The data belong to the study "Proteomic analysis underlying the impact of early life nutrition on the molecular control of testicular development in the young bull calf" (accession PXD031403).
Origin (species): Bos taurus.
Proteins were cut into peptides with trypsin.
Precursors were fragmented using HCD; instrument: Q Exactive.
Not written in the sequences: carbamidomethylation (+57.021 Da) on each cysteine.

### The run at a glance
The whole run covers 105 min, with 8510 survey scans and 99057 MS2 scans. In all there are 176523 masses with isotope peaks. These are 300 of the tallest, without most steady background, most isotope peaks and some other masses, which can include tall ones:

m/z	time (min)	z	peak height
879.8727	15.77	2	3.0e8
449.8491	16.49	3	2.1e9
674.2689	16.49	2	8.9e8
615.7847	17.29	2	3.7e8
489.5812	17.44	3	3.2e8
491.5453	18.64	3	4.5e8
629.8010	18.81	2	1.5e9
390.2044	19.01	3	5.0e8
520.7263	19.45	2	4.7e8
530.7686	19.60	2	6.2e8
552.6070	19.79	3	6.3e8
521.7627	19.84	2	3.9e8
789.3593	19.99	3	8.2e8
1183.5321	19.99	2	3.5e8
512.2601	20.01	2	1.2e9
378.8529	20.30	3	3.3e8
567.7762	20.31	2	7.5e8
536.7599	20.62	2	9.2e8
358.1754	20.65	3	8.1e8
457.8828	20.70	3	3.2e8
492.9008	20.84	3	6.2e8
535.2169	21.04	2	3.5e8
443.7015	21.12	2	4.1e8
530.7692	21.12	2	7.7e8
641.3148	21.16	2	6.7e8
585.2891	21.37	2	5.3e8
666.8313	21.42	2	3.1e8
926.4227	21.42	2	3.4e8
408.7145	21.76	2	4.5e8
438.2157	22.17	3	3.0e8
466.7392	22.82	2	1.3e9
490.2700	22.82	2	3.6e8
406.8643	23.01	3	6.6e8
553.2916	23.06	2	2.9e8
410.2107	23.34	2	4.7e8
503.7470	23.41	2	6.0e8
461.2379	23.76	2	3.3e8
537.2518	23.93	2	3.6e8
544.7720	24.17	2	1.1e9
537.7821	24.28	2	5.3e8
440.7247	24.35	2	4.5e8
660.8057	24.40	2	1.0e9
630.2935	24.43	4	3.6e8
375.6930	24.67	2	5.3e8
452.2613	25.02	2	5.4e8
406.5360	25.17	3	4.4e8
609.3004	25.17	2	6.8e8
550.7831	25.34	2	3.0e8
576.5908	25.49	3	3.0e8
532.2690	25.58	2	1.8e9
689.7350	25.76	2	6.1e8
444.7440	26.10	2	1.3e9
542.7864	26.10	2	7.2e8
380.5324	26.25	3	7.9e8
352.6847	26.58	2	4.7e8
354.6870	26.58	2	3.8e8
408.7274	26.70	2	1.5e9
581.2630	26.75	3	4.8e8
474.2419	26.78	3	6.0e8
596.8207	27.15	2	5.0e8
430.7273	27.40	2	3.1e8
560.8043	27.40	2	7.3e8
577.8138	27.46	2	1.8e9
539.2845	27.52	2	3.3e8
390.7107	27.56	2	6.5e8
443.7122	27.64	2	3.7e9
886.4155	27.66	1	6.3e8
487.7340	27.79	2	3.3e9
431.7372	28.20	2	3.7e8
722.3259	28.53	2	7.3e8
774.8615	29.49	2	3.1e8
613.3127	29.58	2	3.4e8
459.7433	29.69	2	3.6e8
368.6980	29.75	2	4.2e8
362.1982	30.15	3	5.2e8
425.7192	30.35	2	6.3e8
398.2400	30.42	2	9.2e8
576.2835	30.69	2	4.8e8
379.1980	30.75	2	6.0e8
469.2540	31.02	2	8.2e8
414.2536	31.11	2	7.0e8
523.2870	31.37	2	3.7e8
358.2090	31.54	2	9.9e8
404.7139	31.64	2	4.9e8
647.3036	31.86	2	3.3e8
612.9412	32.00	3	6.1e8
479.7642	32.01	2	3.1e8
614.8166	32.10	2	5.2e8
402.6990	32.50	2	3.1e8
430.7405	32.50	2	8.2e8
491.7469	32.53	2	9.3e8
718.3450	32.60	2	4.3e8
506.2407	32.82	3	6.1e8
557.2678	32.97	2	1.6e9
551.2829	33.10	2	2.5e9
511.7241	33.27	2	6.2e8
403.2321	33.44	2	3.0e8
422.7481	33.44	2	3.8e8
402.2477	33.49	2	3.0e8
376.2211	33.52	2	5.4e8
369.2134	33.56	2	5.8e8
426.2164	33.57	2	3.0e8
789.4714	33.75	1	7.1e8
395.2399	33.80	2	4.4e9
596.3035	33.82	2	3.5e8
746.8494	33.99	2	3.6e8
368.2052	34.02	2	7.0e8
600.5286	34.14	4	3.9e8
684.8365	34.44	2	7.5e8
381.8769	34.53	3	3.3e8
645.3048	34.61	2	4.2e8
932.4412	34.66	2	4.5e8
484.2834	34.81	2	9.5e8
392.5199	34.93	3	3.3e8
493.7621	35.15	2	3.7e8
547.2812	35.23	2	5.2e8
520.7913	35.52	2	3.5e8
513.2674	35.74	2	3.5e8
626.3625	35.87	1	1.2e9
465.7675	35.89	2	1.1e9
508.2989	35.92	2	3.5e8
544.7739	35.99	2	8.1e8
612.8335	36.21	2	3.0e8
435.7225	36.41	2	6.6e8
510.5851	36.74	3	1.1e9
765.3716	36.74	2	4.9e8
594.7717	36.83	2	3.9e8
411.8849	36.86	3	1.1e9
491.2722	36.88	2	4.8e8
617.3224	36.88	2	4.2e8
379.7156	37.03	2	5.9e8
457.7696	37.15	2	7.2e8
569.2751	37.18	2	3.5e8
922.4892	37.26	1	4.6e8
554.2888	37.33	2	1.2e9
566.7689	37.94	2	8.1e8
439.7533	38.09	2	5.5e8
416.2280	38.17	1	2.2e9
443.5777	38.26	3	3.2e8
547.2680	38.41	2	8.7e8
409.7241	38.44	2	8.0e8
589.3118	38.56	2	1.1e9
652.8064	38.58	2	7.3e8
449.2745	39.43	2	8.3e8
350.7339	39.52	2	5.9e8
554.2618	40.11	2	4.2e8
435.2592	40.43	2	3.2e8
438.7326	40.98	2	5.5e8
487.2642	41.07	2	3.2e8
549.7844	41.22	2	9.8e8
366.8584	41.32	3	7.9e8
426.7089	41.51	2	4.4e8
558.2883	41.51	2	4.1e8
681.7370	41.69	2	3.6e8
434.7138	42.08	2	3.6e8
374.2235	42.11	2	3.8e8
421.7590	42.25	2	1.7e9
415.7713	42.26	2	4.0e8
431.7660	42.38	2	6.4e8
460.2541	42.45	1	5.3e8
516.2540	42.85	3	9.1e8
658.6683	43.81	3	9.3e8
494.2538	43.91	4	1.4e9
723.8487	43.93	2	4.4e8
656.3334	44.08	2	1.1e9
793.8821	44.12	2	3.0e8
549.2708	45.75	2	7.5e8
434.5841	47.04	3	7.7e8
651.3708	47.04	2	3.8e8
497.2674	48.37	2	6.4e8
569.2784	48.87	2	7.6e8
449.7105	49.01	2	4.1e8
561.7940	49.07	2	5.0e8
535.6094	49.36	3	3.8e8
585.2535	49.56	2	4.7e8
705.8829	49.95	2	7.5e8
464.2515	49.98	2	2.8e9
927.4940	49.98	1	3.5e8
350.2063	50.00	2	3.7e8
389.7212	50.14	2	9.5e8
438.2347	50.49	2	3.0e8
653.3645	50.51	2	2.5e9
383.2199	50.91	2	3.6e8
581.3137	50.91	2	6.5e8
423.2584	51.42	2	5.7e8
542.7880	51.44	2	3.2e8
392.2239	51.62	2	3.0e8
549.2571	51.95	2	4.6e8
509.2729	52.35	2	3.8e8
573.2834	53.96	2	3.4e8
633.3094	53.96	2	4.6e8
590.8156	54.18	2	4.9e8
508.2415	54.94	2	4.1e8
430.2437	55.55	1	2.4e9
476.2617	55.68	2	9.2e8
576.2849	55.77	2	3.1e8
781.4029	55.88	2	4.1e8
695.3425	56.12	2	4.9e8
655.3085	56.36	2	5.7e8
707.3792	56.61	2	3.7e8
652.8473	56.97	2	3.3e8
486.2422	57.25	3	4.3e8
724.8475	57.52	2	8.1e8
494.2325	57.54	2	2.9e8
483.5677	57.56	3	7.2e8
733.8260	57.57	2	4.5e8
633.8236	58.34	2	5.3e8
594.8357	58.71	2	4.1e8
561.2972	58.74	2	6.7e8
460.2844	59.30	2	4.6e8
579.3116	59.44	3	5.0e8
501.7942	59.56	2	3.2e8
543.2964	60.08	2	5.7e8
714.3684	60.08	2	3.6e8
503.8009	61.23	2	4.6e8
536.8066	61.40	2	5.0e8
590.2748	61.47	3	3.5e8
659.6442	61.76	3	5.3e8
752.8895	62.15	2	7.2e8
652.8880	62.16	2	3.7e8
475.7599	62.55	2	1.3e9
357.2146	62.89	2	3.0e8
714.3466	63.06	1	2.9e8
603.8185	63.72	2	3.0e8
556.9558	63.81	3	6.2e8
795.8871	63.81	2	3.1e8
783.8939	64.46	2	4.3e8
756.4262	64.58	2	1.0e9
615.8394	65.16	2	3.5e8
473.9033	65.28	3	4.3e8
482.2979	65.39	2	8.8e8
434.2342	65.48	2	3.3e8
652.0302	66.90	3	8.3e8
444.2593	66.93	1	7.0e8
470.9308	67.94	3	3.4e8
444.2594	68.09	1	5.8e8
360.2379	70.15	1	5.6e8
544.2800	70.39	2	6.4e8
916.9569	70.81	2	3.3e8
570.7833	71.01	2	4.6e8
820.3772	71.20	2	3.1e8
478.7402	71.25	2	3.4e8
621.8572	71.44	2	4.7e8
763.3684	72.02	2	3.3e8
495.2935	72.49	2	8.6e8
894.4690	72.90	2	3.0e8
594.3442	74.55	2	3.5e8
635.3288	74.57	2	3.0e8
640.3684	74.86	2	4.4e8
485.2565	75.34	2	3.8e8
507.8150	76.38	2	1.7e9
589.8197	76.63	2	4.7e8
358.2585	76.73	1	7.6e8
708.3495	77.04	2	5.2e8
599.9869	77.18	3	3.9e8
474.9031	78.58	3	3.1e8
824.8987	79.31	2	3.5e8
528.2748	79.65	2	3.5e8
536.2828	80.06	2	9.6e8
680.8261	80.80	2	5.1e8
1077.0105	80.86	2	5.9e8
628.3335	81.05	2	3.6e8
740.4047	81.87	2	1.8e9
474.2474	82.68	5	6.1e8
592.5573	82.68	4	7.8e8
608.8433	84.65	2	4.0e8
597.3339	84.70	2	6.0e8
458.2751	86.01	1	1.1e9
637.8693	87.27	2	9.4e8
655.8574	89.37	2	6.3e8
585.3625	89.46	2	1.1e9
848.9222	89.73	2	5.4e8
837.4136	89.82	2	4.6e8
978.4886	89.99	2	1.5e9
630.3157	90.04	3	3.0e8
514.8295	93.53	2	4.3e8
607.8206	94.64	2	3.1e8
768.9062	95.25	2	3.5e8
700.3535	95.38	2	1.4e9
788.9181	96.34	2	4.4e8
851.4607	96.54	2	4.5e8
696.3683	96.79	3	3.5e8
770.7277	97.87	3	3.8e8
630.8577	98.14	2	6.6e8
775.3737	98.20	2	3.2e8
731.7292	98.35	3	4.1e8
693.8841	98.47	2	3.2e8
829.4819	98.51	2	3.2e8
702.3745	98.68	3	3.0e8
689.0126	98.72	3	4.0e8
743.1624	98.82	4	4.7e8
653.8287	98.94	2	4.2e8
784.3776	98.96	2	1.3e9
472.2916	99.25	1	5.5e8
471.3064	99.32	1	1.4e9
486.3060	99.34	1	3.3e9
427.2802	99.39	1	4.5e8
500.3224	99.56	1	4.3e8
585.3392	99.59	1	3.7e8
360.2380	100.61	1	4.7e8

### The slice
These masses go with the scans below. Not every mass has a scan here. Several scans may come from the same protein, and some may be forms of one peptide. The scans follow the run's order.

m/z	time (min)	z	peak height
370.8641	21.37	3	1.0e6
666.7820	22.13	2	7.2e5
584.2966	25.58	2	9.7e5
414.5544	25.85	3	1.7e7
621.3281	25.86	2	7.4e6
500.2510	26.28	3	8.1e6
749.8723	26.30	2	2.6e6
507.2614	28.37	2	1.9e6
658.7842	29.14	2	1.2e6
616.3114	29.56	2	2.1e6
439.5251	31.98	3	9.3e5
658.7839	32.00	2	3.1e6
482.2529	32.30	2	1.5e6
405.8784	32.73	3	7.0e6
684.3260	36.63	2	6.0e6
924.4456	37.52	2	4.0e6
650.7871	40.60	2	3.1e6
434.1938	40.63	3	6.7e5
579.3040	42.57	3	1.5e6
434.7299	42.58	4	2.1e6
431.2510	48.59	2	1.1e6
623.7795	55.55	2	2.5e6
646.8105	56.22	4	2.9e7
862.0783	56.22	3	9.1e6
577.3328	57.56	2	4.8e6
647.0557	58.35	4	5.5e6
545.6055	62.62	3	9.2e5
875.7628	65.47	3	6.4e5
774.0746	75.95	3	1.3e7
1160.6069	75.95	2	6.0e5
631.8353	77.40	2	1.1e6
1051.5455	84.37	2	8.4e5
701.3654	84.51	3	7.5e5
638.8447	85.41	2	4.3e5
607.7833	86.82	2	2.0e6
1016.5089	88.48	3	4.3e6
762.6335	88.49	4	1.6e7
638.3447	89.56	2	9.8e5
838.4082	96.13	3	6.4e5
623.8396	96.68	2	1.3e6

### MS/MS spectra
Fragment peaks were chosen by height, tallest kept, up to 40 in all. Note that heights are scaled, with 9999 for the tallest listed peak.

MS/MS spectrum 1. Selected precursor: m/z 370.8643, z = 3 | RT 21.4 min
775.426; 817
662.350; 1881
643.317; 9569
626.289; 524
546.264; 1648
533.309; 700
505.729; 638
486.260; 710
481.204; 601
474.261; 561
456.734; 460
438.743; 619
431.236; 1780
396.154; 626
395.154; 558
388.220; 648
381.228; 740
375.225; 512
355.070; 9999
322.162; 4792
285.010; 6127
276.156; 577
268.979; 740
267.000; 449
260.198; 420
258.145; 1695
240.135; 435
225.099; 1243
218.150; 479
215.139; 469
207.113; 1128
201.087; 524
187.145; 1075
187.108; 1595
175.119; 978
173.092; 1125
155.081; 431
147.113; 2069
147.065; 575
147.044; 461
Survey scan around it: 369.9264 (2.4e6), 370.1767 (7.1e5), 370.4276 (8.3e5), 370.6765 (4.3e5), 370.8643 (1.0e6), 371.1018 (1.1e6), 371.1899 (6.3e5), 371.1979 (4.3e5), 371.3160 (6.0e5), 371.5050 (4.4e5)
Labelled peaks: 147.113 y1 +K, 533.309 y4 +ERT, 662.350 y5 +E, 775.426 y6 +L, 388.220 y6++, 438.743 y7++ +T, 474.261 y8++ +A, 431.236 b4-H2O, 207.113 a2
Best hit: YATLEERTK [firm]

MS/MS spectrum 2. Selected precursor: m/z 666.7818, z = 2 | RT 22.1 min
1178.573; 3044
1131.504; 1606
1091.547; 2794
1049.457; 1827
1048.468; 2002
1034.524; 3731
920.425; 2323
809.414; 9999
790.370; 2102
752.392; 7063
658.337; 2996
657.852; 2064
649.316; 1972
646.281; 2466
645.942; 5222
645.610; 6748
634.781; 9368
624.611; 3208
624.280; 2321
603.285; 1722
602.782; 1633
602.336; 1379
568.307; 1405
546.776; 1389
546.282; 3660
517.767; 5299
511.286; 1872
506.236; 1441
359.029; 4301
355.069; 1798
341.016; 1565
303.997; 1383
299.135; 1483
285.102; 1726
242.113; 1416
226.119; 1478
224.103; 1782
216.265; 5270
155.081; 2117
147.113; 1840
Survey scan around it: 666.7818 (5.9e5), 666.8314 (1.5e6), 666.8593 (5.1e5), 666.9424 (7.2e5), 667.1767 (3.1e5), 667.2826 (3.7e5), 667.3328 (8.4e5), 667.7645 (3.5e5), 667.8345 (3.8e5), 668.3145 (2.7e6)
Labelled peaks: 790.370 y6, 1048.468 y8 +EE, 285.102 b2 +HM[Oxidation], 1131.504 y9-CH4SO, 634.781 p-CH4SO++
Best hit: HM[Oxidation]EEPLEM[Oxidation]ER [tentative]

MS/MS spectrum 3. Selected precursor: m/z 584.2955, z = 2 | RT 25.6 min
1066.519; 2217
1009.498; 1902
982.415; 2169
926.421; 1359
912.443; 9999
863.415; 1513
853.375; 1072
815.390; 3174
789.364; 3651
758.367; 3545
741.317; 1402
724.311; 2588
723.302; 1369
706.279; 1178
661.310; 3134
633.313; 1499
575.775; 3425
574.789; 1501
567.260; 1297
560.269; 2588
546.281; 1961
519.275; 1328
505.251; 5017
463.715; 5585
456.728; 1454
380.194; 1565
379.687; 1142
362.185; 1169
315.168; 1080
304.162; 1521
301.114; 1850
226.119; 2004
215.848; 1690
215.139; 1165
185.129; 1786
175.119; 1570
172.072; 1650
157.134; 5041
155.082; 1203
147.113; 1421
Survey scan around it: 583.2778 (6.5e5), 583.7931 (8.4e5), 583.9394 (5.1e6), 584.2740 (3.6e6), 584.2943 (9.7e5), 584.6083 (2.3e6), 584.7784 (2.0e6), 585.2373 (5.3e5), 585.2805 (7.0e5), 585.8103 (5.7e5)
Labelled peaks: 175.119 y1 +R, 304.162 y2 +E, 546.281 y4 +LE, 519.275 y8++, 863.415 b7, 315.168 y5-H2O++, 574.789 p-H2O++
Best hit: ERYATLEER isolated at M+1 [tentative]

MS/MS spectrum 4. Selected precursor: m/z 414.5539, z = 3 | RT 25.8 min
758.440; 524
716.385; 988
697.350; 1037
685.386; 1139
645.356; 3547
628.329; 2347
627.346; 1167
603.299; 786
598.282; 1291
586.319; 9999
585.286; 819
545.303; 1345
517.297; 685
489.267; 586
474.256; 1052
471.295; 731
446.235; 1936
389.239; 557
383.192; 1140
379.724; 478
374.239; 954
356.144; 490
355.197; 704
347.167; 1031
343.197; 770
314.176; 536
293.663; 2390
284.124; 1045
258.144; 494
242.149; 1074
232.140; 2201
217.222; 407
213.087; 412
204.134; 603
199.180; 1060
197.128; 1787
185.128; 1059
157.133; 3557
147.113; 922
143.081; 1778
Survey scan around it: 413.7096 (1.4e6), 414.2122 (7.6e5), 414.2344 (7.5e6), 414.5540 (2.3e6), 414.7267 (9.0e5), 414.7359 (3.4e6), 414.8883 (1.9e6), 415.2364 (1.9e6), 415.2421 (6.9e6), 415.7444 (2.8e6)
Labelled peaks: 232.140 y2 +GR, 347.167 y3 +D, 446.235 y4 +V, 545.303 y5 +V, 598.282 b6, 697.350 b7 +V, 627.346 y6-NH3, 314.176 y6-NH3++
Best hit: GGKPEEVVVDGR [good]

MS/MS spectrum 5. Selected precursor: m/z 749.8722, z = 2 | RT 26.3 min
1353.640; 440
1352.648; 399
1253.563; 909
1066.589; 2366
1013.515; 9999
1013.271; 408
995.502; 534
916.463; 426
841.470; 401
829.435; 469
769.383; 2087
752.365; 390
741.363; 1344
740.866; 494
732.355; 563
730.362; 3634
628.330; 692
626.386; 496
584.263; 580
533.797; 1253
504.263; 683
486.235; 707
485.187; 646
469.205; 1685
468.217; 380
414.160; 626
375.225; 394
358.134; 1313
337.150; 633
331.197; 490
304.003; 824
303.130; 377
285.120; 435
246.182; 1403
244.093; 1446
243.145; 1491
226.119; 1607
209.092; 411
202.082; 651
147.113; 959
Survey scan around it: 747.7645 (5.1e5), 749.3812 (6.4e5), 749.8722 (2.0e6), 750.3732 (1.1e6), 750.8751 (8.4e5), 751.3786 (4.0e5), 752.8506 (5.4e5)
Labelled peaks: 147.113 y1 +K, 246.182 y2 +V, 375.225 y3 +E, 504.263 y4 +E, 730.362 y6 +PE, 829.435 y7 +V, 916.463 y8 +S, 1013.515 y9 +P, 628.330 y11++ +NK, 244.093 b3 +GGE, 358.134 b4 +N, 486.235 b5 +K, 769.383 b8 +PSV, 1253.563 b12, 995.502 y9-H2O, 468.217 b5-H2O, 469.205 b5-NH3, 752.365 b8-NH3, 740.866 p-H2O++, 741.363 p-NH3++, 243.145 int NK, 485.187 int PEEE
Best hit: GGENKPSVPEEEVK [firm]

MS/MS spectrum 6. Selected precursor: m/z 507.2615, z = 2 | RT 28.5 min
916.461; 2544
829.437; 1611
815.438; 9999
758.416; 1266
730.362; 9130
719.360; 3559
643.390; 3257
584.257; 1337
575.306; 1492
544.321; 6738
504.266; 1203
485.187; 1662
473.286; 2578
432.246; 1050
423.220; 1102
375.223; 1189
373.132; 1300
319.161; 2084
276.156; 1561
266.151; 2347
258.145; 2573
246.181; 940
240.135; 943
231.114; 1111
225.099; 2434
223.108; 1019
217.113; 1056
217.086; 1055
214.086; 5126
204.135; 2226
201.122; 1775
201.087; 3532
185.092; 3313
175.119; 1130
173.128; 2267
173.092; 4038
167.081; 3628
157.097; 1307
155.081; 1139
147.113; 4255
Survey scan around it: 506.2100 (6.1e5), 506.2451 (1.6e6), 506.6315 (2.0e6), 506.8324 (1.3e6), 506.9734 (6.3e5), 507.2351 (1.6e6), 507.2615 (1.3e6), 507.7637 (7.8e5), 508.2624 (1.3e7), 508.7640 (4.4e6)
Against scan 5, the neutral mass is about 485.22 Da lighter. Shared peaks include scan 5's y1, y2, y3, y4, y6, y7 and y8.
Labelled peaks: 147.113 y1 +K, 246.181 y2 +V, 375.223 y3 +E, 504.266 y4 +E, 730.362 y6 +PE, 829.437 y7 +V, 916.461 y8 +S, 185.092 b2 +PS, 167.081 b2-H2O, 266.151 b3-H2O, 157.097 a2, 485.187 int PEEE, 584.257 int PEEEV
Best hit: PSVPEEEVK [firm]

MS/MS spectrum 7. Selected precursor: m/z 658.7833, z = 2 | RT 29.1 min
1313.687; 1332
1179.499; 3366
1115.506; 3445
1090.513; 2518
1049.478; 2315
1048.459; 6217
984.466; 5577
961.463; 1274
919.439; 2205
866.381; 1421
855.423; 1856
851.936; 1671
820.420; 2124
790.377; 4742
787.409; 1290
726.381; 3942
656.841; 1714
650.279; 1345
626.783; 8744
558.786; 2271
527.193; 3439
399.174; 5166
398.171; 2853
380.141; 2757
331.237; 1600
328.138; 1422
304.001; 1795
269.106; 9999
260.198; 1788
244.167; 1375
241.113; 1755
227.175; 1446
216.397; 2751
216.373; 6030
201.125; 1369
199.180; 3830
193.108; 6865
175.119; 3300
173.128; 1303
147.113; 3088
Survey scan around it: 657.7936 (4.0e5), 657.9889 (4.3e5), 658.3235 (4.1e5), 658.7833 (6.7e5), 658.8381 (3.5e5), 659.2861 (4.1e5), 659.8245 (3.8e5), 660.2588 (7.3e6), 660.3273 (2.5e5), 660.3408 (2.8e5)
Labelled peaks: 175.119 y1 +R, 790.377 y6, 1048.459 y8 +EE, 1179.499 y9 +M, 269.106 b2 +HM, 527.193 b4 +EE, 866.381 b7 +PLE, 726.381 y6-CH4SO, 855.423 y7-CH4SO, 984.466 y8-CH4SO, 1115.506 y9-CH4SO, 380.141 b3-H2O, 241.113 a2, 626.783 p-CH4SO++, 650.279 p-NH3++
Best hit: HMEEPLEM[Oxidation]ER [firm]

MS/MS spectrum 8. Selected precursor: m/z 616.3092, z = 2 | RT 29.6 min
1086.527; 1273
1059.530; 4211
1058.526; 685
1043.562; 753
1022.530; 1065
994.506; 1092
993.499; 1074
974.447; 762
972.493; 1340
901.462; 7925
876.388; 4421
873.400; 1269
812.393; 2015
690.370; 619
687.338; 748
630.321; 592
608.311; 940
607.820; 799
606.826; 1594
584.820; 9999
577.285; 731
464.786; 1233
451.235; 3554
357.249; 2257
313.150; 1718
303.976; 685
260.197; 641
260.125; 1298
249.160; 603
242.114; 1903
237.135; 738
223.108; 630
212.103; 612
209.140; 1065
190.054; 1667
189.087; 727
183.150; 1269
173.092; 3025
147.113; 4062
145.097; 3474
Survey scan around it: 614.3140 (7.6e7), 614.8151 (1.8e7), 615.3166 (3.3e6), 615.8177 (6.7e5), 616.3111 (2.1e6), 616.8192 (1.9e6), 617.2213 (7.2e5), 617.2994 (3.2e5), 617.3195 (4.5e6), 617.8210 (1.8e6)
Labelled peaks: 147.113 y1 +K, 577.285 y5, 690.370 y6 +L, 901.462 y8 +PN, 451.235 y8++, 972.493 y9 +A, 1059.530 y10 +S, 173.092 b2 +TA, 260.125 b3 +S, 242.114 b3-H2O, 313.150 b4-H2O, 145.097 a2, 212.103 int PN
Best hit: TASAPNLAETEK [firm]

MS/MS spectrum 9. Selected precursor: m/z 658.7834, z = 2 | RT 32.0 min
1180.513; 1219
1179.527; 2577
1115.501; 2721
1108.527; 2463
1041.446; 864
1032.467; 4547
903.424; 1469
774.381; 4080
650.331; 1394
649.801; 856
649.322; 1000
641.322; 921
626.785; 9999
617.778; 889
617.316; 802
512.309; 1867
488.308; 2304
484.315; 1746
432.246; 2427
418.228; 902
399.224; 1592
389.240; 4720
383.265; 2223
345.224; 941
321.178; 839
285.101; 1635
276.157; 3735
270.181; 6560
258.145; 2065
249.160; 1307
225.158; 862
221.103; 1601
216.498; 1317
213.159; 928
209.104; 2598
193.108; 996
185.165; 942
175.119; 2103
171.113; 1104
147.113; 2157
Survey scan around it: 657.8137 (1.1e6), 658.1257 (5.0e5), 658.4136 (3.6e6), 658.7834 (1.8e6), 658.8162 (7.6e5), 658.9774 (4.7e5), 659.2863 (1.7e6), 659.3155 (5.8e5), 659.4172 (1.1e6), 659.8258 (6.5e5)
Labelled peaks: 175.119 y1 +R, 774.381 y6, 903.424 y7 +E, 1032.467 y8 +E, 285.101 b2 +HM[Oxidation], 1115.501 y9-CH4SO, 221.103 b2-CH4SO, 626.785 p-CH4SO++
Best hit: HM[Oxidation]EEPLEMER [good]

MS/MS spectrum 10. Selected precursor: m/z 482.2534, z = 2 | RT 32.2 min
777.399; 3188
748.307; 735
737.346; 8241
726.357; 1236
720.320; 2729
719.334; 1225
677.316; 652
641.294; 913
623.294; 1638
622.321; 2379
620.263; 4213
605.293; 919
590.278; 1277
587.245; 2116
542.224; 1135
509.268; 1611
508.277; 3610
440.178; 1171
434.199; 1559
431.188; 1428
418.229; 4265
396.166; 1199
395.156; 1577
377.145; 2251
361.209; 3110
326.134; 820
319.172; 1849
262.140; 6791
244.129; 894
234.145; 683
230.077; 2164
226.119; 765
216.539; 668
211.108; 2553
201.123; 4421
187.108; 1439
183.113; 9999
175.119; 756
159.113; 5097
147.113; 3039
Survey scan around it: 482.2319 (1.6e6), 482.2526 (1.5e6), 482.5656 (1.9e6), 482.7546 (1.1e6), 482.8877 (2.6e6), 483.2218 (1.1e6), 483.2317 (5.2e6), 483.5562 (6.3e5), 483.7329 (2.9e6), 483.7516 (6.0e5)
Labelled peaks: 147.113 y1 +K, 777.399 y7, 187.108 b2 +SV, 159.113 a2
Best hit: SVDVTDVTK [good]
Probably mixed in: LEHQFAVGEDSGR [z=3] - 175.119 y1, 319.172 y3, 434.199 y4, 620.263 y6, 719.334 y7, 726.357 b6

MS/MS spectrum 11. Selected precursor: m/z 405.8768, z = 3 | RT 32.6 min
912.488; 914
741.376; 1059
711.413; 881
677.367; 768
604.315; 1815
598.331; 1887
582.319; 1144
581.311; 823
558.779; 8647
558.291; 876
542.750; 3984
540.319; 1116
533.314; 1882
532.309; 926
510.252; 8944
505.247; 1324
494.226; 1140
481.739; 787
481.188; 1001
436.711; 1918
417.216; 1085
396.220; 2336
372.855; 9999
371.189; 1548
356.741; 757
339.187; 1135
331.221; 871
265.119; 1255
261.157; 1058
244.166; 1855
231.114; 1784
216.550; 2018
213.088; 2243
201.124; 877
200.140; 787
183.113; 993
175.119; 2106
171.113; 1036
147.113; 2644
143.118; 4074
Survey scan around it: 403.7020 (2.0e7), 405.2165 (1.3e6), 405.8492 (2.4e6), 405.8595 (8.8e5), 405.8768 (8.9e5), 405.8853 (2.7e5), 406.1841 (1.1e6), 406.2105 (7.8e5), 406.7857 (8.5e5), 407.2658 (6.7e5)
Labelled peaks: 175.119 y1 +R, 331.221 y2 +R, 417.216 y6++, 481.739 y7++ +E, 510.252 y8++ +G, 558.779 y9++ +P, 372.855 y9+++
Best hit: VPGEMEIERR [firm]

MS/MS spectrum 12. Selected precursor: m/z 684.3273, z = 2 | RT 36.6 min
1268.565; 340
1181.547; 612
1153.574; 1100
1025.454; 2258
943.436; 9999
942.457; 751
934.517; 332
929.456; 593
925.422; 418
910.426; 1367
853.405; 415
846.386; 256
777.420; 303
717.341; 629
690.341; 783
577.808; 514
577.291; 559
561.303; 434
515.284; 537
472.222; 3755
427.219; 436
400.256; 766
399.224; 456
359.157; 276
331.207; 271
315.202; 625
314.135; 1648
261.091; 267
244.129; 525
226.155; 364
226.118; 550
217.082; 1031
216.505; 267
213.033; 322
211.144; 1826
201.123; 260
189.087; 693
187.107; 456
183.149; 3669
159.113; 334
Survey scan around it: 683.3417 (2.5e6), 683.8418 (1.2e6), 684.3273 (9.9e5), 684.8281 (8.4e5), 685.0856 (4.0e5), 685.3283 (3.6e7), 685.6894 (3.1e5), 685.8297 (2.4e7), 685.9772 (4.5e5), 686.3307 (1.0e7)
Labelled peaks: 331.207 y3 +GVR, 561.303 y5 +TE, 690.341 y6 +E, 853.405 y7 +Y, 910.426 y8 +G, 1025.454 y9 +D, 1181.547 y11 +GV, 1268.565 y12 +S, 187.107 b2 +VS, 244.129 b3 +G, 226.118 b3-H2O, 159.113 a2, 359.157 int SGVD
Best hit: VSGVDGYETEGVR [firm]

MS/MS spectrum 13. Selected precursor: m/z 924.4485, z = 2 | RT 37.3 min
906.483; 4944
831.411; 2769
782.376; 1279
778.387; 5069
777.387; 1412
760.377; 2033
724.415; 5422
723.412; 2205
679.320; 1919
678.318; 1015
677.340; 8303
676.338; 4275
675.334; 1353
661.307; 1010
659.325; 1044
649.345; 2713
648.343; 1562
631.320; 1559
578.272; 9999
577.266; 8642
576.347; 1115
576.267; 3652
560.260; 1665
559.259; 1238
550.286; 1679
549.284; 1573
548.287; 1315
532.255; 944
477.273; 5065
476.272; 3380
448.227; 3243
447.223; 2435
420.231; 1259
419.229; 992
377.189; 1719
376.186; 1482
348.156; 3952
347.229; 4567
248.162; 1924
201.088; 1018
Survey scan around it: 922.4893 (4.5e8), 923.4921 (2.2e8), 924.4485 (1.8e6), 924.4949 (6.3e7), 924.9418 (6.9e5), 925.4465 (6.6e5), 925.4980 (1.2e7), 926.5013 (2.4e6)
Labelled peaks: nothing assigned
Best hit: unassigned

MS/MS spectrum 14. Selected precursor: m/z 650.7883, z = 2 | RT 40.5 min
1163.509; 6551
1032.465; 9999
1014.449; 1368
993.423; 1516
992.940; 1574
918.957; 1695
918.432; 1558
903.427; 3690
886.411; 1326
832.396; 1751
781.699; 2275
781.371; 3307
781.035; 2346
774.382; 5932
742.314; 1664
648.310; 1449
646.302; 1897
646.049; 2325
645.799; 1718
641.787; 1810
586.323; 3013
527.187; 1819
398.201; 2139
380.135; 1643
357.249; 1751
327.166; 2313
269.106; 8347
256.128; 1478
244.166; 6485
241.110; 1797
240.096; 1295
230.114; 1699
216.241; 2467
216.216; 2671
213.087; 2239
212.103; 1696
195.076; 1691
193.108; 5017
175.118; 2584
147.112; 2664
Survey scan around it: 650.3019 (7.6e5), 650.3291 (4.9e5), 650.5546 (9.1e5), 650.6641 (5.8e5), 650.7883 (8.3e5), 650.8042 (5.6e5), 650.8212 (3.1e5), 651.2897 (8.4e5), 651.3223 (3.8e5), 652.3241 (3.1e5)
Compared with scan 7, the neutral mass is about 15.99 Da lighter. Shared peaks include that scan's b2, b4 and y1. Shifted by that mass: scan 7's y6 to 774.382, y8 to 1032.465, y9 to 1163.509.
Labelled peaks: 175.118 y1 +R, 774.382 y6, 903.427 y7 +E, 1032.465 y8 +E, 1163.509 y9 +M, 269.106 b2 +HM, 527.187 b4 +EE, 1014.449 y8-H2O, 380.135 b3-H2O, 241.110 a2, 641.787 p-H2O++
Best hit: HMEEPLEMER [firm]

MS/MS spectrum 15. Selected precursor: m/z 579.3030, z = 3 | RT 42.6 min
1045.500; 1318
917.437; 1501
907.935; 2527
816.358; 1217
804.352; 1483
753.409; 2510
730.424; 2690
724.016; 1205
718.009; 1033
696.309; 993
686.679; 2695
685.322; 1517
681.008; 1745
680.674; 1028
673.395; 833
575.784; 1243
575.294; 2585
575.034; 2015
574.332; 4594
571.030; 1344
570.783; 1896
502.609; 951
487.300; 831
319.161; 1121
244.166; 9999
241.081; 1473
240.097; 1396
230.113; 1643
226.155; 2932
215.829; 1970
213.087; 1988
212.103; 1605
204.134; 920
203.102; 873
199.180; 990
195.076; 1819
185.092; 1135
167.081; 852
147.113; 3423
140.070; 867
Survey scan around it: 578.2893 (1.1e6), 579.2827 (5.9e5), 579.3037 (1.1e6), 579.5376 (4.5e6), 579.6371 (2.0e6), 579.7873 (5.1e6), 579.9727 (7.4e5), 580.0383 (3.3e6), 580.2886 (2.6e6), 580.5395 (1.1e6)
Labelled peaks: 147.113 y1 +K, 244.166 y2 +P, 487.300 y4 +SR, 574.332 y5 +S, 673.395 y6 +V, 730.424 y7 +G, 753.409 y14++, 502.609 y14+++, 226.155 y2-H2O, 213.087 b2-H2O, 804.352 b7-H2O, 917.437 b8-H2O, 1045.500 b10-H2O, 203.102 a2
Best hit: ETPEHLDLAGVSSRPK [good]

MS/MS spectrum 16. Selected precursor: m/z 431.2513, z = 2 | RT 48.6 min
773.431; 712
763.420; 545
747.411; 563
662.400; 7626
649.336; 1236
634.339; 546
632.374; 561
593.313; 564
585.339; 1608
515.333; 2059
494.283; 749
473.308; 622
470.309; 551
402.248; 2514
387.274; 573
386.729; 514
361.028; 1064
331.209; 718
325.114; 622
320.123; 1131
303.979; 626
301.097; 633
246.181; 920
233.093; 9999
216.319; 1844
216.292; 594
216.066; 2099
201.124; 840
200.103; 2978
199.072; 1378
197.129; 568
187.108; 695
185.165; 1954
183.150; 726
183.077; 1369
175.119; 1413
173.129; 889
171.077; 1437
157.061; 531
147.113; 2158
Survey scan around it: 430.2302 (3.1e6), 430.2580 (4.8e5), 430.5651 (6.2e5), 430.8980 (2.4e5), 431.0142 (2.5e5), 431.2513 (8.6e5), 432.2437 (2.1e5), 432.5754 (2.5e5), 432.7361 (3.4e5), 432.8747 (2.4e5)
Labelled peaks: 175.119 y1 +R, 331.209 y3 +GV, 402.248 y4 +A, 515.333 y5 +L, 662.400 y6 +F, 200.103 b2 +AQ, 773.431 y7-NH3, 183.077 b2-NH3
Best hit: AQFLAGVR [firm]

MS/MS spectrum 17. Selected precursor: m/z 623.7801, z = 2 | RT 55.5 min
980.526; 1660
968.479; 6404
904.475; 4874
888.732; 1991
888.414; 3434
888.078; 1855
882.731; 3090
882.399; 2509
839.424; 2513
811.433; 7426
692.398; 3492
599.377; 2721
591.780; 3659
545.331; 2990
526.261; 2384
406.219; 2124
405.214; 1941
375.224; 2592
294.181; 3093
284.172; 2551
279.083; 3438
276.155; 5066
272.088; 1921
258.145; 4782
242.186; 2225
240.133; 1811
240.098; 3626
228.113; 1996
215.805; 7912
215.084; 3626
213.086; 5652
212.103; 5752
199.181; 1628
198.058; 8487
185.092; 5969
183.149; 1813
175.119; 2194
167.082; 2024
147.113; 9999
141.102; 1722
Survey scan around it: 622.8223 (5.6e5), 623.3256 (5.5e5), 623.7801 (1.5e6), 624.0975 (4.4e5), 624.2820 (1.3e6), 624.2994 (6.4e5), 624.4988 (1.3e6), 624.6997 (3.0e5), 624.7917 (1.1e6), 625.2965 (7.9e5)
Labelled peaks: 147.113 y1 +K, 276.155 y2 +E, 375.224 y3 +V, 545.331 y5 +GL, 692.398 y6 +F, 839.424 y7 +M[Oxidation], 968.479 y8 +E, 279.083 b2 +M[Oxidation]M, 258.145 y2-H2O, 904.475 y8-CH4SO, 215.084 b2-CH4SO, 591.780 p-CH4SO++
Best hit: M[Oxidation]MEM[Oxidation]FGLVEK [tentative]; or MM[Oxidation]EM[Oxidation]FGLVEK [tentative]
The doubt is over which residue is modified.

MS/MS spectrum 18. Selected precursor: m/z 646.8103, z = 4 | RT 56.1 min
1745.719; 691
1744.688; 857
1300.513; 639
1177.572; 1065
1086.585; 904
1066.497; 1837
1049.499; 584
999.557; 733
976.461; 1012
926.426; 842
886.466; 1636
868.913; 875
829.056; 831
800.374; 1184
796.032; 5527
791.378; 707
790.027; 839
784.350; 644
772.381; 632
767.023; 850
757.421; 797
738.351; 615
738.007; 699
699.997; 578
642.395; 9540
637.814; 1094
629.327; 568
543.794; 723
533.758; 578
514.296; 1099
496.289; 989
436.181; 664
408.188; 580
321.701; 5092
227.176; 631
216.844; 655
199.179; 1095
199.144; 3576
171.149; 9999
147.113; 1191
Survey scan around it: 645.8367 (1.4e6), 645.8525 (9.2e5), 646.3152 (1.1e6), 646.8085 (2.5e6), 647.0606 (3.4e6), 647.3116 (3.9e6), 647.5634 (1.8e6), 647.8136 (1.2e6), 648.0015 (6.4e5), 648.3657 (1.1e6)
Labelled peaks: 147.113 y1 +K, 642.395 y5, 321.701 y5++, 757.421 y6 +D, 886.466 y7 +E, 999.557 y8 +L, 1086.585 y9 +S, 543.794 y9++, 800.374 y14++, 868.913 y15++ +H, 926.426 y16++ +D, 1049.499 y18++ +FV, 699.997 y18+++, 738.007 y19+++ +N, 767.023 y20+++ +S, 796.032 y21+++ +S, 829.056 y22+++ +V, 199.144 b2 +VV, 791.378 y14-H2O++, 171.149 a2, 436.181 int SSNF, 496.289 int PRLE
Best hit: VVSSNFVDHGPDDESLEDPRLEK [firm]

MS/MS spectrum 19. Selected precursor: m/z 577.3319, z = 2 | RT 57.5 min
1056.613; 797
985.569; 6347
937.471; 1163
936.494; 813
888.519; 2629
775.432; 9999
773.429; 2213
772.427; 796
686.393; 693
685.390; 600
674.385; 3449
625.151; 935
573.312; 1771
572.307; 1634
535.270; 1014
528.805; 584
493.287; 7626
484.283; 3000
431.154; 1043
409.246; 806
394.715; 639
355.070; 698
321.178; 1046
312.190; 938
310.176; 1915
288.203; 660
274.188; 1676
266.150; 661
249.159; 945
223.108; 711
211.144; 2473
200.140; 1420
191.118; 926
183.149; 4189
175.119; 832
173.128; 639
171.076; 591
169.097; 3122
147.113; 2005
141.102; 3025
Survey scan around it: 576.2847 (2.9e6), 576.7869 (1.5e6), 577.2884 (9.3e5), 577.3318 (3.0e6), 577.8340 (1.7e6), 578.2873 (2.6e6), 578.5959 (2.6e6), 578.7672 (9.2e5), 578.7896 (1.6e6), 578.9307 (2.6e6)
Labelled peaks: 175.119 y1 +R, 274.188 y2 +V, 674.385 y6, 775.432 y7 +T, 888.519 y8 +L, 985.569 y9 +P, 493.287 y9++, 1056.613 y10 +A, 528.805 y10++, 169.097 b2 +PA, 266.150 b3 +P, 484.283 y9-H2O++, 141.102 a2, 183.149 int PL-CO, 211.144 int PL, 312.190 int PLT
Best hit: PAPLTGTLEVR [firm]

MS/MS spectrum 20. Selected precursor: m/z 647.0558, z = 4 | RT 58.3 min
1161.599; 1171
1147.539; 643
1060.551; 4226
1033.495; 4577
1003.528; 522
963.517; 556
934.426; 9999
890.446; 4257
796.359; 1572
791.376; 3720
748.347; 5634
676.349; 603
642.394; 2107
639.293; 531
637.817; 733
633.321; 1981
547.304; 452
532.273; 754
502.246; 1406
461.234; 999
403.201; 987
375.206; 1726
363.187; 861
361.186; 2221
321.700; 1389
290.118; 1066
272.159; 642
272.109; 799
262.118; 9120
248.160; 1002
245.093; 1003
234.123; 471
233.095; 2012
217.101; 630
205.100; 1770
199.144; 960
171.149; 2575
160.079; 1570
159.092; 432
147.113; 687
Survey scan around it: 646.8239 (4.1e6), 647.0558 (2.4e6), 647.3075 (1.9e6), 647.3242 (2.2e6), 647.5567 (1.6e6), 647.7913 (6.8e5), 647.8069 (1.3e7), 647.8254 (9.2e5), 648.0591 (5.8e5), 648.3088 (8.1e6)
Labelled peaks: nothing assigned
Best hit: not identified

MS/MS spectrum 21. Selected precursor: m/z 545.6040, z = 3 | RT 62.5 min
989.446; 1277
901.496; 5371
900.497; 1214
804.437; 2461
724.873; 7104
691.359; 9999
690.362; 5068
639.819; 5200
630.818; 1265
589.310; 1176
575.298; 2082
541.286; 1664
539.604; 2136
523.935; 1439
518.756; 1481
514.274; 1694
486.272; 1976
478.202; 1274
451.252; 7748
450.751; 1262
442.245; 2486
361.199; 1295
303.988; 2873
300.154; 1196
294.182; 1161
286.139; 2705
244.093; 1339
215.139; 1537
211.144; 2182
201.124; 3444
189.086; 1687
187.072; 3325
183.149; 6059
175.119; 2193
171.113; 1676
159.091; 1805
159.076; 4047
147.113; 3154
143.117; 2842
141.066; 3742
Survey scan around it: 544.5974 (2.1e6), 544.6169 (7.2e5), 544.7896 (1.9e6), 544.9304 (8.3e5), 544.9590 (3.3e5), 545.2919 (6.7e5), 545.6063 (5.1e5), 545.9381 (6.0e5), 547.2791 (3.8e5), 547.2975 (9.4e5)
Labelled peaks: 147.113 y1 +K, 294.182 y2 +F, 518.756 y8++, 575.298 y9++ +I, 639.819 y10++ +E, 724.873 y12++ +GI, 187.072 b2 +GE, 244.093 b3 +G, 630.818 y10-H2O++, 159.076 a2, 539.604 p-H2O+++, 300.154 int EGI
Best hit: GEGIEILDRDENFK [firm]
Probably mixed in: TSPITVEWR [z=2] - 175.119 y1, 189.086 b2, 286.139 b3, 361.199 y2, 589.310 y4, 690.362 y5, 900.497 y7

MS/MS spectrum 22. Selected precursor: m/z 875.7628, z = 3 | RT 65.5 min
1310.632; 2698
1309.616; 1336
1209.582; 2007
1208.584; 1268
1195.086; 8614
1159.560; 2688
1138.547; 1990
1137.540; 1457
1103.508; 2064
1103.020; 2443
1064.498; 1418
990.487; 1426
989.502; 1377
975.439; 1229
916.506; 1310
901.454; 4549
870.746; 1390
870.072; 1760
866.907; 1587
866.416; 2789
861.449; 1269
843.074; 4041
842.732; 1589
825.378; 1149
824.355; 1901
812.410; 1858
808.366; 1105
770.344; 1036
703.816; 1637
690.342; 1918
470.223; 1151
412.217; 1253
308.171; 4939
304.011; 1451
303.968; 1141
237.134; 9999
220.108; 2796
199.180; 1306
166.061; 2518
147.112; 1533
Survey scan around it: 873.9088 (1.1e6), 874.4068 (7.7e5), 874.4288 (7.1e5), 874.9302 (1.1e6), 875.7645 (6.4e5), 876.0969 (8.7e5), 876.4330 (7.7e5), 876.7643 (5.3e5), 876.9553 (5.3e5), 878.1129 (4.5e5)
Labelled peaks: 147.112 y1 +K, 901.454 y16++, 1103.020 y19++ +QCD, 1159.560 y20++ +I, 1195.086 y21++ +A, 237.134 b2 +VH, 308.171 b3 +A, 703.816 b12++, 975.439 b17++, 870.072 p-NH3+++
Best hit: VHAIQCDVRDPDMVQNAVSETIK [good]

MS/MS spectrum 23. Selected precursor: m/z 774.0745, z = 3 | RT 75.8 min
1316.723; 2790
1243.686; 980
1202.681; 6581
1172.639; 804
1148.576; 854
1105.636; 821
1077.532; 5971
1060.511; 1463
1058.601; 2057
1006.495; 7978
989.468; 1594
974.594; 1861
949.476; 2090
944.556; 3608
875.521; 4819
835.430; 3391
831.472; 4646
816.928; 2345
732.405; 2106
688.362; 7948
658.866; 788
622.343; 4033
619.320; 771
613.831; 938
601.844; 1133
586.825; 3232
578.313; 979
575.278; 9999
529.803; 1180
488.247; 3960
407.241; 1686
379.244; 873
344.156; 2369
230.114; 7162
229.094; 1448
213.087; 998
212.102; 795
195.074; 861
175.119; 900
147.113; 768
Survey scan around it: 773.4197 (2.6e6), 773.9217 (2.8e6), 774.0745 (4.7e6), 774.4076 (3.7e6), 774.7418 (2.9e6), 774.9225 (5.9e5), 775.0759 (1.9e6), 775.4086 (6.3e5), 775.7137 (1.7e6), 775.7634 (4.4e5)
Labelled peaks: 175.119 y1 +R, 488.247 y4 +PSE, 575.278 y5 +S, 688.362 y6 +I, 835.430 y7 +F, 949.476 y8 +N, 1006.495 y9 +G, 1077.532 y10 +A, 1148.576 y11 +A, 407.241 b4, 619.320 b6 +PD, 732.405 b7 +I, 831.472 b8 +V, 944.556 b9 +I, 1058.601 b10 +N, 529.803 b10++, 1172.639 b11 +N, 586.825 b11++, 1243.686 b12 +A, 622.343 b12++, 816.928 b16++, 989.468 y9-NH3, 1060.511 y10-NH3, 578.313 b11-NH3++, 613.831 b12-NH3++, 379.244 a4, 213.087 int PD, 229.094 int NN
Best hit: VIGHPDIVINNAAGNFISPSER [firm]
Probably mixed in: TQNPMVTGTSVLGLK [z=2] - 147.113 y1, 230.114 b2, 344.156 b3, 875.521 y9, 974.594 y10, 1202.681 y12, 1316.723 y13

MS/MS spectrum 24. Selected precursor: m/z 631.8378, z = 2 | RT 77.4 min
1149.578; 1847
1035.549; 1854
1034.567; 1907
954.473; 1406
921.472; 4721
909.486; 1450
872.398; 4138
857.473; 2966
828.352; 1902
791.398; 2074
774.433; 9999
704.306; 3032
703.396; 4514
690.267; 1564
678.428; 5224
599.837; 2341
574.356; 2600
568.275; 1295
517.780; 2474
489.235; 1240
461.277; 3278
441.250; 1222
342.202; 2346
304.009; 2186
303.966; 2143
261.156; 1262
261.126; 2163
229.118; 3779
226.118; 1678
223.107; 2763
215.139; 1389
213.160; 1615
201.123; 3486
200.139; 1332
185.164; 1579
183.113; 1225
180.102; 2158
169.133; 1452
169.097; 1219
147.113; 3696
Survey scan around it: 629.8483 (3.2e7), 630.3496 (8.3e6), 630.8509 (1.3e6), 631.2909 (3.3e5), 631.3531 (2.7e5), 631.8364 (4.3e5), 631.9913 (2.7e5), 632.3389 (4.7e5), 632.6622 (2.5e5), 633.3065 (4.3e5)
Labelled peaks: 147.113 y1 +K, 461.277 y4 +SNL, 574.356 y5 +I, 703.396 y6 +E, 774.433 y7 +A, 921.472 y8 +M[Oxidation], 1034.567 y9 +L, 517.780 y9++, 1149.578 y10 +D, 229.118 b2 +LD, 342.202 b3 +L, 489.235 b4 +M[Oxidation], 857.473 y8-CH4SO, 201.123 a2, 599.837 p-CH4SO++, 261.126 int LM[Oxidation]
Best hit: LDLM[Oxidation]AEISNLK [firm]
Probably mixed in: HPVSLEQYLMEGSYNK [z=3] - 261.156 y2, 568.275 y5, 791.398 b7, 828.352 y7, 954.473 b8

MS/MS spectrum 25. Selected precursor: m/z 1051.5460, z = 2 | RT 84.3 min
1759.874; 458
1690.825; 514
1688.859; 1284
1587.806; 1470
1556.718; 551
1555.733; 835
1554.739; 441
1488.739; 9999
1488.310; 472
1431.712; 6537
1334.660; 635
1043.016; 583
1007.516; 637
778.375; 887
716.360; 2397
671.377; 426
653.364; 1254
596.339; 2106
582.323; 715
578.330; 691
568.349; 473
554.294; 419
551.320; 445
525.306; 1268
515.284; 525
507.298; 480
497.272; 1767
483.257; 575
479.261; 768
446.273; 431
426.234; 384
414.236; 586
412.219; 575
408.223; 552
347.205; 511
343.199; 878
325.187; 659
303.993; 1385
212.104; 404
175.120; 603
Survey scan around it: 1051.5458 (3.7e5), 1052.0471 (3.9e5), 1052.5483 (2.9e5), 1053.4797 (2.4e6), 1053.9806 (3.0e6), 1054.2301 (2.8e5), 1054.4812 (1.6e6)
Labelled peaks: 175.120 y1 +R, 347.205 y3 +TA, 446.273 y4 +V, 1007.516 y9, 1334.660 y12 +PTE, 1431.712 y13 +P, 716.360 y13++, 1488.739 y14 +G, 1587.806 y15 +V, 1688.859 y16 +T, 1759.874 y17 +A, 343.199 b4, 414.236 b5 +A, 515.284 b6 +T, 671.377 b8 +VG, 212.104 b3-H2O, 325.187 b4-H2O, 497.272 b6-H2O, 596.339 b7-H2O, 653.364 b8-H2O, 1043.016 p-NH3++
Best hit: ASALATVGPPTELMTSEVTAR [firm]

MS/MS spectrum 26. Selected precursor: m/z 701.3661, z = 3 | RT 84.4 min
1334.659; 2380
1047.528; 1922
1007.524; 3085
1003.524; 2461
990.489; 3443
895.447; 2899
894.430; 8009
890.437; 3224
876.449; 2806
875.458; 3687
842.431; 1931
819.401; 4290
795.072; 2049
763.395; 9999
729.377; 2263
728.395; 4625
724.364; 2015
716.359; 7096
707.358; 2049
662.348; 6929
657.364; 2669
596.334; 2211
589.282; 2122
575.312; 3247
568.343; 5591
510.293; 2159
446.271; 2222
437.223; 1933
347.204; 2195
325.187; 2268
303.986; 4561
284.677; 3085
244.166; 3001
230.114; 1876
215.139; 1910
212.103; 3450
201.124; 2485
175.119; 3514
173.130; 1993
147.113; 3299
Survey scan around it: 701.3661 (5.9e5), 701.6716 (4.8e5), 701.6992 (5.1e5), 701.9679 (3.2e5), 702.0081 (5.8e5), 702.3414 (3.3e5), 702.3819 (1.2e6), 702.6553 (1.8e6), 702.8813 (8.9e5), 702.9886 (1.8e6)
The same neutral mass as scan 25, in a different charge state and at about the same time. Shared peaks include that scan's y1, y3, y4, y9, y12 and y13++.
Labelled peaks: 175.119 y1 +R, 347.204 y3 +TA, 446.271 y4 +V, 575.312 y5 +E, 662.348 y6 +S, 763.395 y7 +T, 894.430 y8 +M, 1007.524 y9 +L, 1334.659 y12 +PTE, 716.359 y13++ +P, 230.114 b3 +ASA, 990.489 y9-NH3, 707.358 y13-H2O++, 212.103 b3-H2O, 325.187 b4-H2O, 596.334 b7-H2O, 173.130 int TV-CO, 201.124 int TV
Best hit: ASALATVGPPTELMTSEVTAR [firm]
Probably mixed in: VDSHTLASSNTDFAFSLYK [z=3] - 147.113 y1, 510.293 y4, 657.364 y5, 724.364 b7, 728.395 y6

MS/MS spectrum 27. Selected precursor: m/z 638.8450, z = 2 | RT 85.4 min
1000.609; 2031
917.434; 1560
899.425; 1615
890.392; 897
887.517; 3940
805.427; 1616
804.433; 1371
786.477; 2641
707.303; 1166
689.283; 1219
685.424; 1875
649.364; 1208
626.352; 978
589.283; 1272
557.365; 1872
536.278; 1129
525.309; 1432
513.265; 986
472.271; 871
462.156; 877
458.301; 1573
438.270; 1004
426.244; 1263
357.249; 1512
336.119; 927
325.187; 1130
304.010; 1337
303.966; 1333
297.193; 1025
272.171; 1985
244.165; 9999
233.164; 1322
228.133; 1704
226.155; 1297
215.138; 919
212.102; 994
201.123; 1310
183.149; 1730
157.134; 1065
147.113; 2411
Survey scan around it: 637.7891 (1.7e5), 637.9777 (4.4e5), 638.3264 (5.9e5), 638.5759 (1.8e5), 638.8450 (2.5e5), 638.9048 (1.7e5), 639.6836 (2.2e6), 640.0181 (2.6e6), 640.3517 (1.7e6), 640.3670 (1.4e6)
Labelled peaks: 147.113 y1 +K, 805.427 y7, 228.133 b2 +LN
Best hit: LNLMTEVSELK [fair]; or KDLSTM[Oxidation]LDLPK [speculative]
The evidence is split between these peptides.
Probably mixed in: GSYGDLGGPIITTQVTIPK [z=3] - 244.165 y2, 357.249 y3, 458.301 y4, 557.365 y5, 685.424 y6, 707.303 b8, 786.477 y7, 887.517 y8, 917.434 b10, 1000.609 y9

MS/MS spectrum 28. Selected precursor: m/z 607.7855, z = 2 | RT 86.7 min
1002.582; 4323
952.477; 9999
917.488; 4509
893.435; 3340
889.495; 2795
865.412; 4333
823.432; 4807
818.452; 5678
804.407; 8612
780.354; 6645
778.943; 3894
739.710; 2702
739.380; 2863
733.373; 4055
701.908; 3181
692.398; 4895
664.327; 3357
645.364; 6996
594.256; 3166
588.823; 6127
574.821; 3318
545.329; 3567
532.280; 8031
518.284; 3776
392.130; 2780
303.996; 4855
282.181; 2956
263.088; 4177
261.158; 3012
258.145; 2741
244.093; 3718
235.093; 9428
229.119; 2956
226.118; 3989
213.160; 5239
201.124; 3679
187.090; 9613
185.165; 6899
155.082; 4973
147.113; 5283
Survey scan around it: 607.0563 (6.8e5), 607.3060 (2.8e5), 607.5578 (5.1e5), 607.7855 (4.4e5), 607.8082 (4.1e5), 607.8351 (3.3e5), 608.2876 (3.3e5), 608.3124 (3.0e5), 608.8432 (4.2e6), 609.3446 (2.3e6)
Labelled peaks: 147.113 y1 +K, 545.329 y5, 692.398 y6 +F, 823.432 y7 +M, 952.477 y8 +E, 263.088 b2 +MM, 392.130 b3 +E, 258.145 y2-H2O, 235.093 a2
Best hit: MMEMFGLVEK [firm]

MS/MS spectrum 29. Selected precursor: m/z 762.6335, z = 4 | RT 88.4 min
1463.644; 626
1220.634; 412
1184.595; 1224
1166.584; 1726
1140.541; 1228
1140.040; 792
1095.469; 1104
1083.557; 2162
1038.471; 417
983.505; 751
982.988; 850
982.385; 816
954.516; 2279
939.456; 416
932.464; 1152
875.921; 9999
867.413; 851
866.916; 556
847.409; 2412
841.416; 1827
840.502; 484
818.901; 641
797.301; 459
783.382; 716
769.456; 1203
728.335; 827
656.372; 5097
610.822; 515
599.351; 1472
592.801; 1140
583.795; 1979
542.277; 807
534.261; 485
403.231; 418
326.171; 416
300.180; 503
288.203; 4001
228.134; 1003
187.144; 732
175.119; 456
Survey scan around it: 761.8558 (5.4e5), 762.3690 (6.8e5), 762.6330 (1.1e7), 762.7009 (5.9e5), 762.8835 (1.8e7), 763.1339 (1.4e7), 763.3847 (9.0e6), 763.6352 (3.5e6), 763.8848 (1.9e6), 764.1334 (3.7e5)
Labelled peaks: 175.119 y1 +R, 288.203 y2 +L, 403.231 y3 +D, 599.351 y5 +PV, 300.180 y5++, 656.372 y6 +G, 769.456 y7 +I, 1220.634 y11, 610.822 y11++, 783.382 y14++ +EES, 818.901 y15++ +A, 847.409 y16++ +G, 875.921 y17++ +G, 932.464 y18++ +L, 228.134 b2 +VQ, 728.335 b6, 841.416 b7 +L, 1083.557 b9 +LE, 542.277 b9++, 1184.595 b10 +T, 592.801 b10++, 1140.040 b21++, 866.916 y17-H2O++, 867.413 y17-NH3++, 1166.584 b10-H2O, 583.795 b10-H2O++, 1140.541 b21++ isotope
Best hit: VQEYHALLETLGGAEESHENAIGPVDLR [firm]

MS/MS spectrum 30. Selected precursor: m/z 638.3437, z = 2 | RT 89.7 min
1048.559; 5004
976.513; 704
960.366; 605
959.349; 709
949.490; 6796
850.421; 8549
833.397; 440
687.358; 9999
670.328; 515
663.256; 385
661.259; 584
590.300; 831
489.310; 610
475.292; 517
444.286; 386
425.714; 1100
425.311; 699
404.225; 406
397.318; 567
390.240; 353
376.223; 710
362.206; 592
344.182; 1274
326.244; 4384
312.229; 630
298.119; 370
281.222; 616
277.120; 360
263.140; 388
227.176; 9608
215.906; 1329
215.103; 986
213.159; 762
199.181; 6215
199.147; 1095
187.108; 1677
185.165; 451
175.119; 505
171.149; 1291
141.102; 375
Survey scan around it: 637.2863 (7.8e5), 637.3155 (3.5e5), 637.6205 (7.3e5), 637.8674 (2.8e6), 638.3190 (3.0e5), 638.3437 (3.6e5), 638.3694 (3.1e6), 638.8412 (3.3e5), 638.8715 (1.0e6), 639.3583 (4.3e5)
Labelled peaks: 362.206 y3 +SQK, 475.292 y4 +L, 976.513 y8
Best hit: LWSWEVLSQK [tentative]
Probably mixed in: LLVVYPWTQR [z=2] - 175.119 y1, 227.176 b2, 326.244 b3, 404.225 y3, 425.311 b4, 590.300 y4, 687.358 y5, 850.421 y6, 949.490 y7, 1048.559 y8

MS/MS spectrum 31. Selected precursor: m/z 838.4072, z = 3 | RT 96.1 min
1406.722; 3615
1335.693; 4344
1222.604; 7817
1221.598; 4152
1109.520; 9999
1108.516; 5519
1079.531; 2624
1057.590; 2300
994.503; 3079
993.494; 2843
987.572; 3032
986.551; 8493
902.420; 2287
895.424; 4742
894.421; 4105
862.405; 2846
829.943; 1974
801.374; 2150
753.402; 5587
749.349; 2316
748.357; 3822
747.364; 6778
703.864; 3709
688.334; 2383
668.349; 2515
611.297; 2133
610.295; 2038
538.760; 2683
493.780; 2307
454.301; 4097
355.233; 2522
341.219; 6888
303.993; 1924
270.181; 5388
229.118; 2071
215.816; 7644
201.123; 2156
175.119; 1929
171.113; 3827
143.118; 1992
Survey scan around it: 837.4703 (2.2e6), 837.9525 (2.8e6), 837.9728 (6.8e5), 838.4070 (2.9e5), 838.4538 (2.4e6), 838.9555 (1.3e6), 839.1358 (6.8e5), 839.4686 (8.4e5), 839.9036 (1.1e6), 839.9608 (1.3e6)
Labelled peaks: 747.364 y6, 862.405 y7 +D, 538.760 b9++, 688.334 b12++ +IAD
Best hit: IPEIWEGHNIADYIDPDIM[Oxidation]QK [tentative]
Probably mixed in: AVVALIDVFHQYSGR [z=2] - 171.113 b2, 175.119 y1, 270.181 b3, 341.219 b4, 454.301 b5, 610.295 y5, 894.421 y7, 993.494 y8, 1108.516 y9, 1221.598 y10

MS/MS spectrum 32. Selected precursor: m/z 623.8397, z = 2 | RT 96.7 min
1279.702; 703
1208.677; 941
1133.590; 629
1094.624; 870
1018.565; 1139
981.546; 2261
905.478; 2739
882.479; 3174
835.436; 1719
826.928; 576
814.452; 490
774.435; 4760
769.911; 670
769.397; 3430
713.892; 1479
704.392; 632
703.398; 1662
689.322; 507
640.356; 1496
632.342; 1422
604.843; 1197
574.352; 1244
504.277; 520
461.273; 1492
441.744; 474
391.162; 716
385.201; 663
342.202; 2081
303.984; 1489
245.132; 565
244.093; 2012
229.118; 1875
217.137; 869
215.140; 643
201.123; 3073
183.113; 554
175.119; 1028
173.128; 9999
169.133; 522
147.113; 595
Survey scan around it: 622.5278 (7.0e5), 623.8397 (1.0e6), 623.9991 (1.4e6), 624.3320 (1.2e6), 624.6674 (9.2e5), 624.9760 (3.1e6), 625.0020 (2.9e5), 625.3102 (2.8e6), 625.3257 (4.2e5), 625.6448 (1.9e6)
Against scan 24, the neutral mass is about 16.00 Da lighter. Recurring here: scan 24's b2, b3, y1, y4, y5, y6 and y7. Shifted by that mass: scan 24's y8 to 905.478, y9 to 1018.565, y10 to 1133.590.
Labelled peaks: 147.113 y1 +K, 461.273 y4 +SNL, 574.352 y5 +I, 703.398 y6 +E, 774.435 y7 +A, 905.478 y8 +M, 1018.565 y9 +L, 1133.590 y10 +D, 229.118 b2 +LD, 342.202 b3 +L, 201.123 a2
Best hit: LDLMAEISNLK [firm]
Probably mixed in: SIDQFANLVLHQTVER [z=3] - 175.119 y1, 504.277 y4, 769.397 y6, 882.479 y7, 981.546 y8, 1208.677 y10

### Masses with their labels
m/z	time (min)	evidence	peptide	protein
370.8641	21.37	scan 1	YATLEERTK	LRPAP1
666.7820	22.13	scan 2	HM[Oxidation]EEPLEM[Oxidation]ER (uncertain)	CYGB, if the peptide is right
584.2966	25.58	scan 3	ERYATLEER isolated at M+1 (only a guess)	LRPAP1, if the peptide is right
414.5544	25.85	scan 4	GGKPEEVVVDGR	COL14A1
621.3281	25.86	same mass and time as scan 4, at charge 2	GGKPEEVVVDGR	COL14A1
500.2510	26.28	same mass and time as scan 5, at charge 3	GGENKPSVPEEEVK	COL14A1
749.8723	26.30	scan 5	GGENKPSVPEEEVK	COL14A1
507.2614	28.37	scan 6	PSVPEEEVK	COL14A1
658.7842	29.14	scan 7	HMEEPLEM[Oxidation]ER	CYGB
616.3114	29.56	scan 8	TASAPNLAETEK	a variant or close relative of PPFIBP1
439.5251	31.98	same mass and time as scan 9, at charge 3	HM[Oxidation]EEPLEMER	CYGB
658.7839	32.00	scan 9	HM[Oxidation]EEPLEMER	CYGB
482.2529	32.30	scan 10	SVDVTDVTK	PHF2
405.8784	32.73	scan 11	VPGEMEIERR	CYGB
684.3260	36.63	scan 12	VSGVDGYETEGVR	MCM6
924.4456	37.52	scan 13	unassigned	-
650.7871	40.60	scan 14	HMEEPLEMER	CYGB
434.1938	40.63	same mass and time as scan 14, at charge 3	HMEEPLEMER	CYGB
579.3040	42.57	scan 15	ETPEHLDLAGVSSRPK	PPFIBP1
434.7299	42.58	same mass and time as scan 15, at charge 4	ETPEHLDLAGVSSRPK	PPFIBP1
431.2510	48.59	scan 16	AQFLAGVR	ACHE
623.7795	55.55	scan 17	M[Oxidation]MEM[Oxidation]FGLVEK (site uncertain)	COL14A1
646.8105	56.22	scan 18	VVSSNFVDHGPDDESLEDPRLEK	LRPAP1
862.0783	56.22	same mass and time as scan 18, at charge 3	VVSSNFVDHGPDDESLEDPRLEK	LRPAP1
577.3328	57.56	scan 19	PAPLTGTLEVR	PKN1
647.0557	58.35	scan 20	unassigned	-
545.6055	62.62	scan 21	GEGIEILDRDENFK	PPFIBP1
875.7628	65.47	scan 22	VHAIQCDVRDPDMVQNAVSETIK	DECR1
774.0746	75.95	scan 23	VIGHPDIVINNAAGNFISPSER	DECR1
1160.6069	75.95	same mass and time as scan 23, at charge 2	VIGHPDIVINNAAGNFISPSER	DECR1
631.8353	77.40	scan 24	LDLM[Oxidation]AEISNLK	PPFIBP1
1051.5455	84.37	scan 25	ASALATVGPPTELMTSEVTAR	COL14A1
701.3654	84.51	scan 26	ASALATVGPPTELMTSEVTAR	COL14A1
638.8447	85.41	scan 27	LNLMTEVSELK (uncertain)	a variant or close relative of PPFIBP1, if the peptide is right
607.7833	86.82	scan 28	MMEMFGLVEK	COL14A1
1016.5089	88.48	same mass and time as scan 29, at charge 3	VQEYHALLETLGGAEESHENAIGPVDLR	LRPAP1
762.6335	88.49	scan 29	VQEYHALLETLGGAEESHENAIGPVDLR	LRPAP1
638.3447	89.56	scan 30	LWSWEVLSQK (uncertain)	FYB2, if the peptide is right
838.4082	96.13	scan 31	IPEIWEGHNIADYIDPDIM[Oxidation]QK (uncertain)	GTPBP4, if the peptide is right
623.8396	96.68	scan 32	LDLMAEISNLK	PPFIBP1

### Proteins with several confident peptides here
- Scans 1, 18 and 29: 3 peptides of LDL receptor related protein associated protein 1 (LRPAP1, A0A3Q1MD85). These scans cover residues 136-158, 193-220 and 334-342 of its 367 residues. Scan 3 may belong here too.
- Scans 4, 5, 6, 17, 25, 26 and 28: 5 peptides of Collagen alpha-1(XIV) chain (COL14A1, E1BA17). These scans cover residues 143-156, 355-375, 400-411 and 1241-1250 of its 1789 residues.
- Scans 7, 9, 11 and 14: 2 peptides of Cytoglobin (CYGB, E1BMU2). These scans cover residues 4-13 and 65-74 of its 190 residues. Scan 2 may belong here too.
- Scans 8, 15, 21, 24 and 32: 4 peptides of PPFIA binding protein 1 (PPFIBP1, A0A3Q1LXE1) or of its close relatives. Scan 27 may belong here too.
- Scans 22 and 23: 2 peptides of 2,4-dienoyl-CoA reductase [(3E)-enoyl-CoA-producing], mitochondrial (DECR1, A0A3Q1LNW7). These scans cover residues 105-149 of its 329 residues.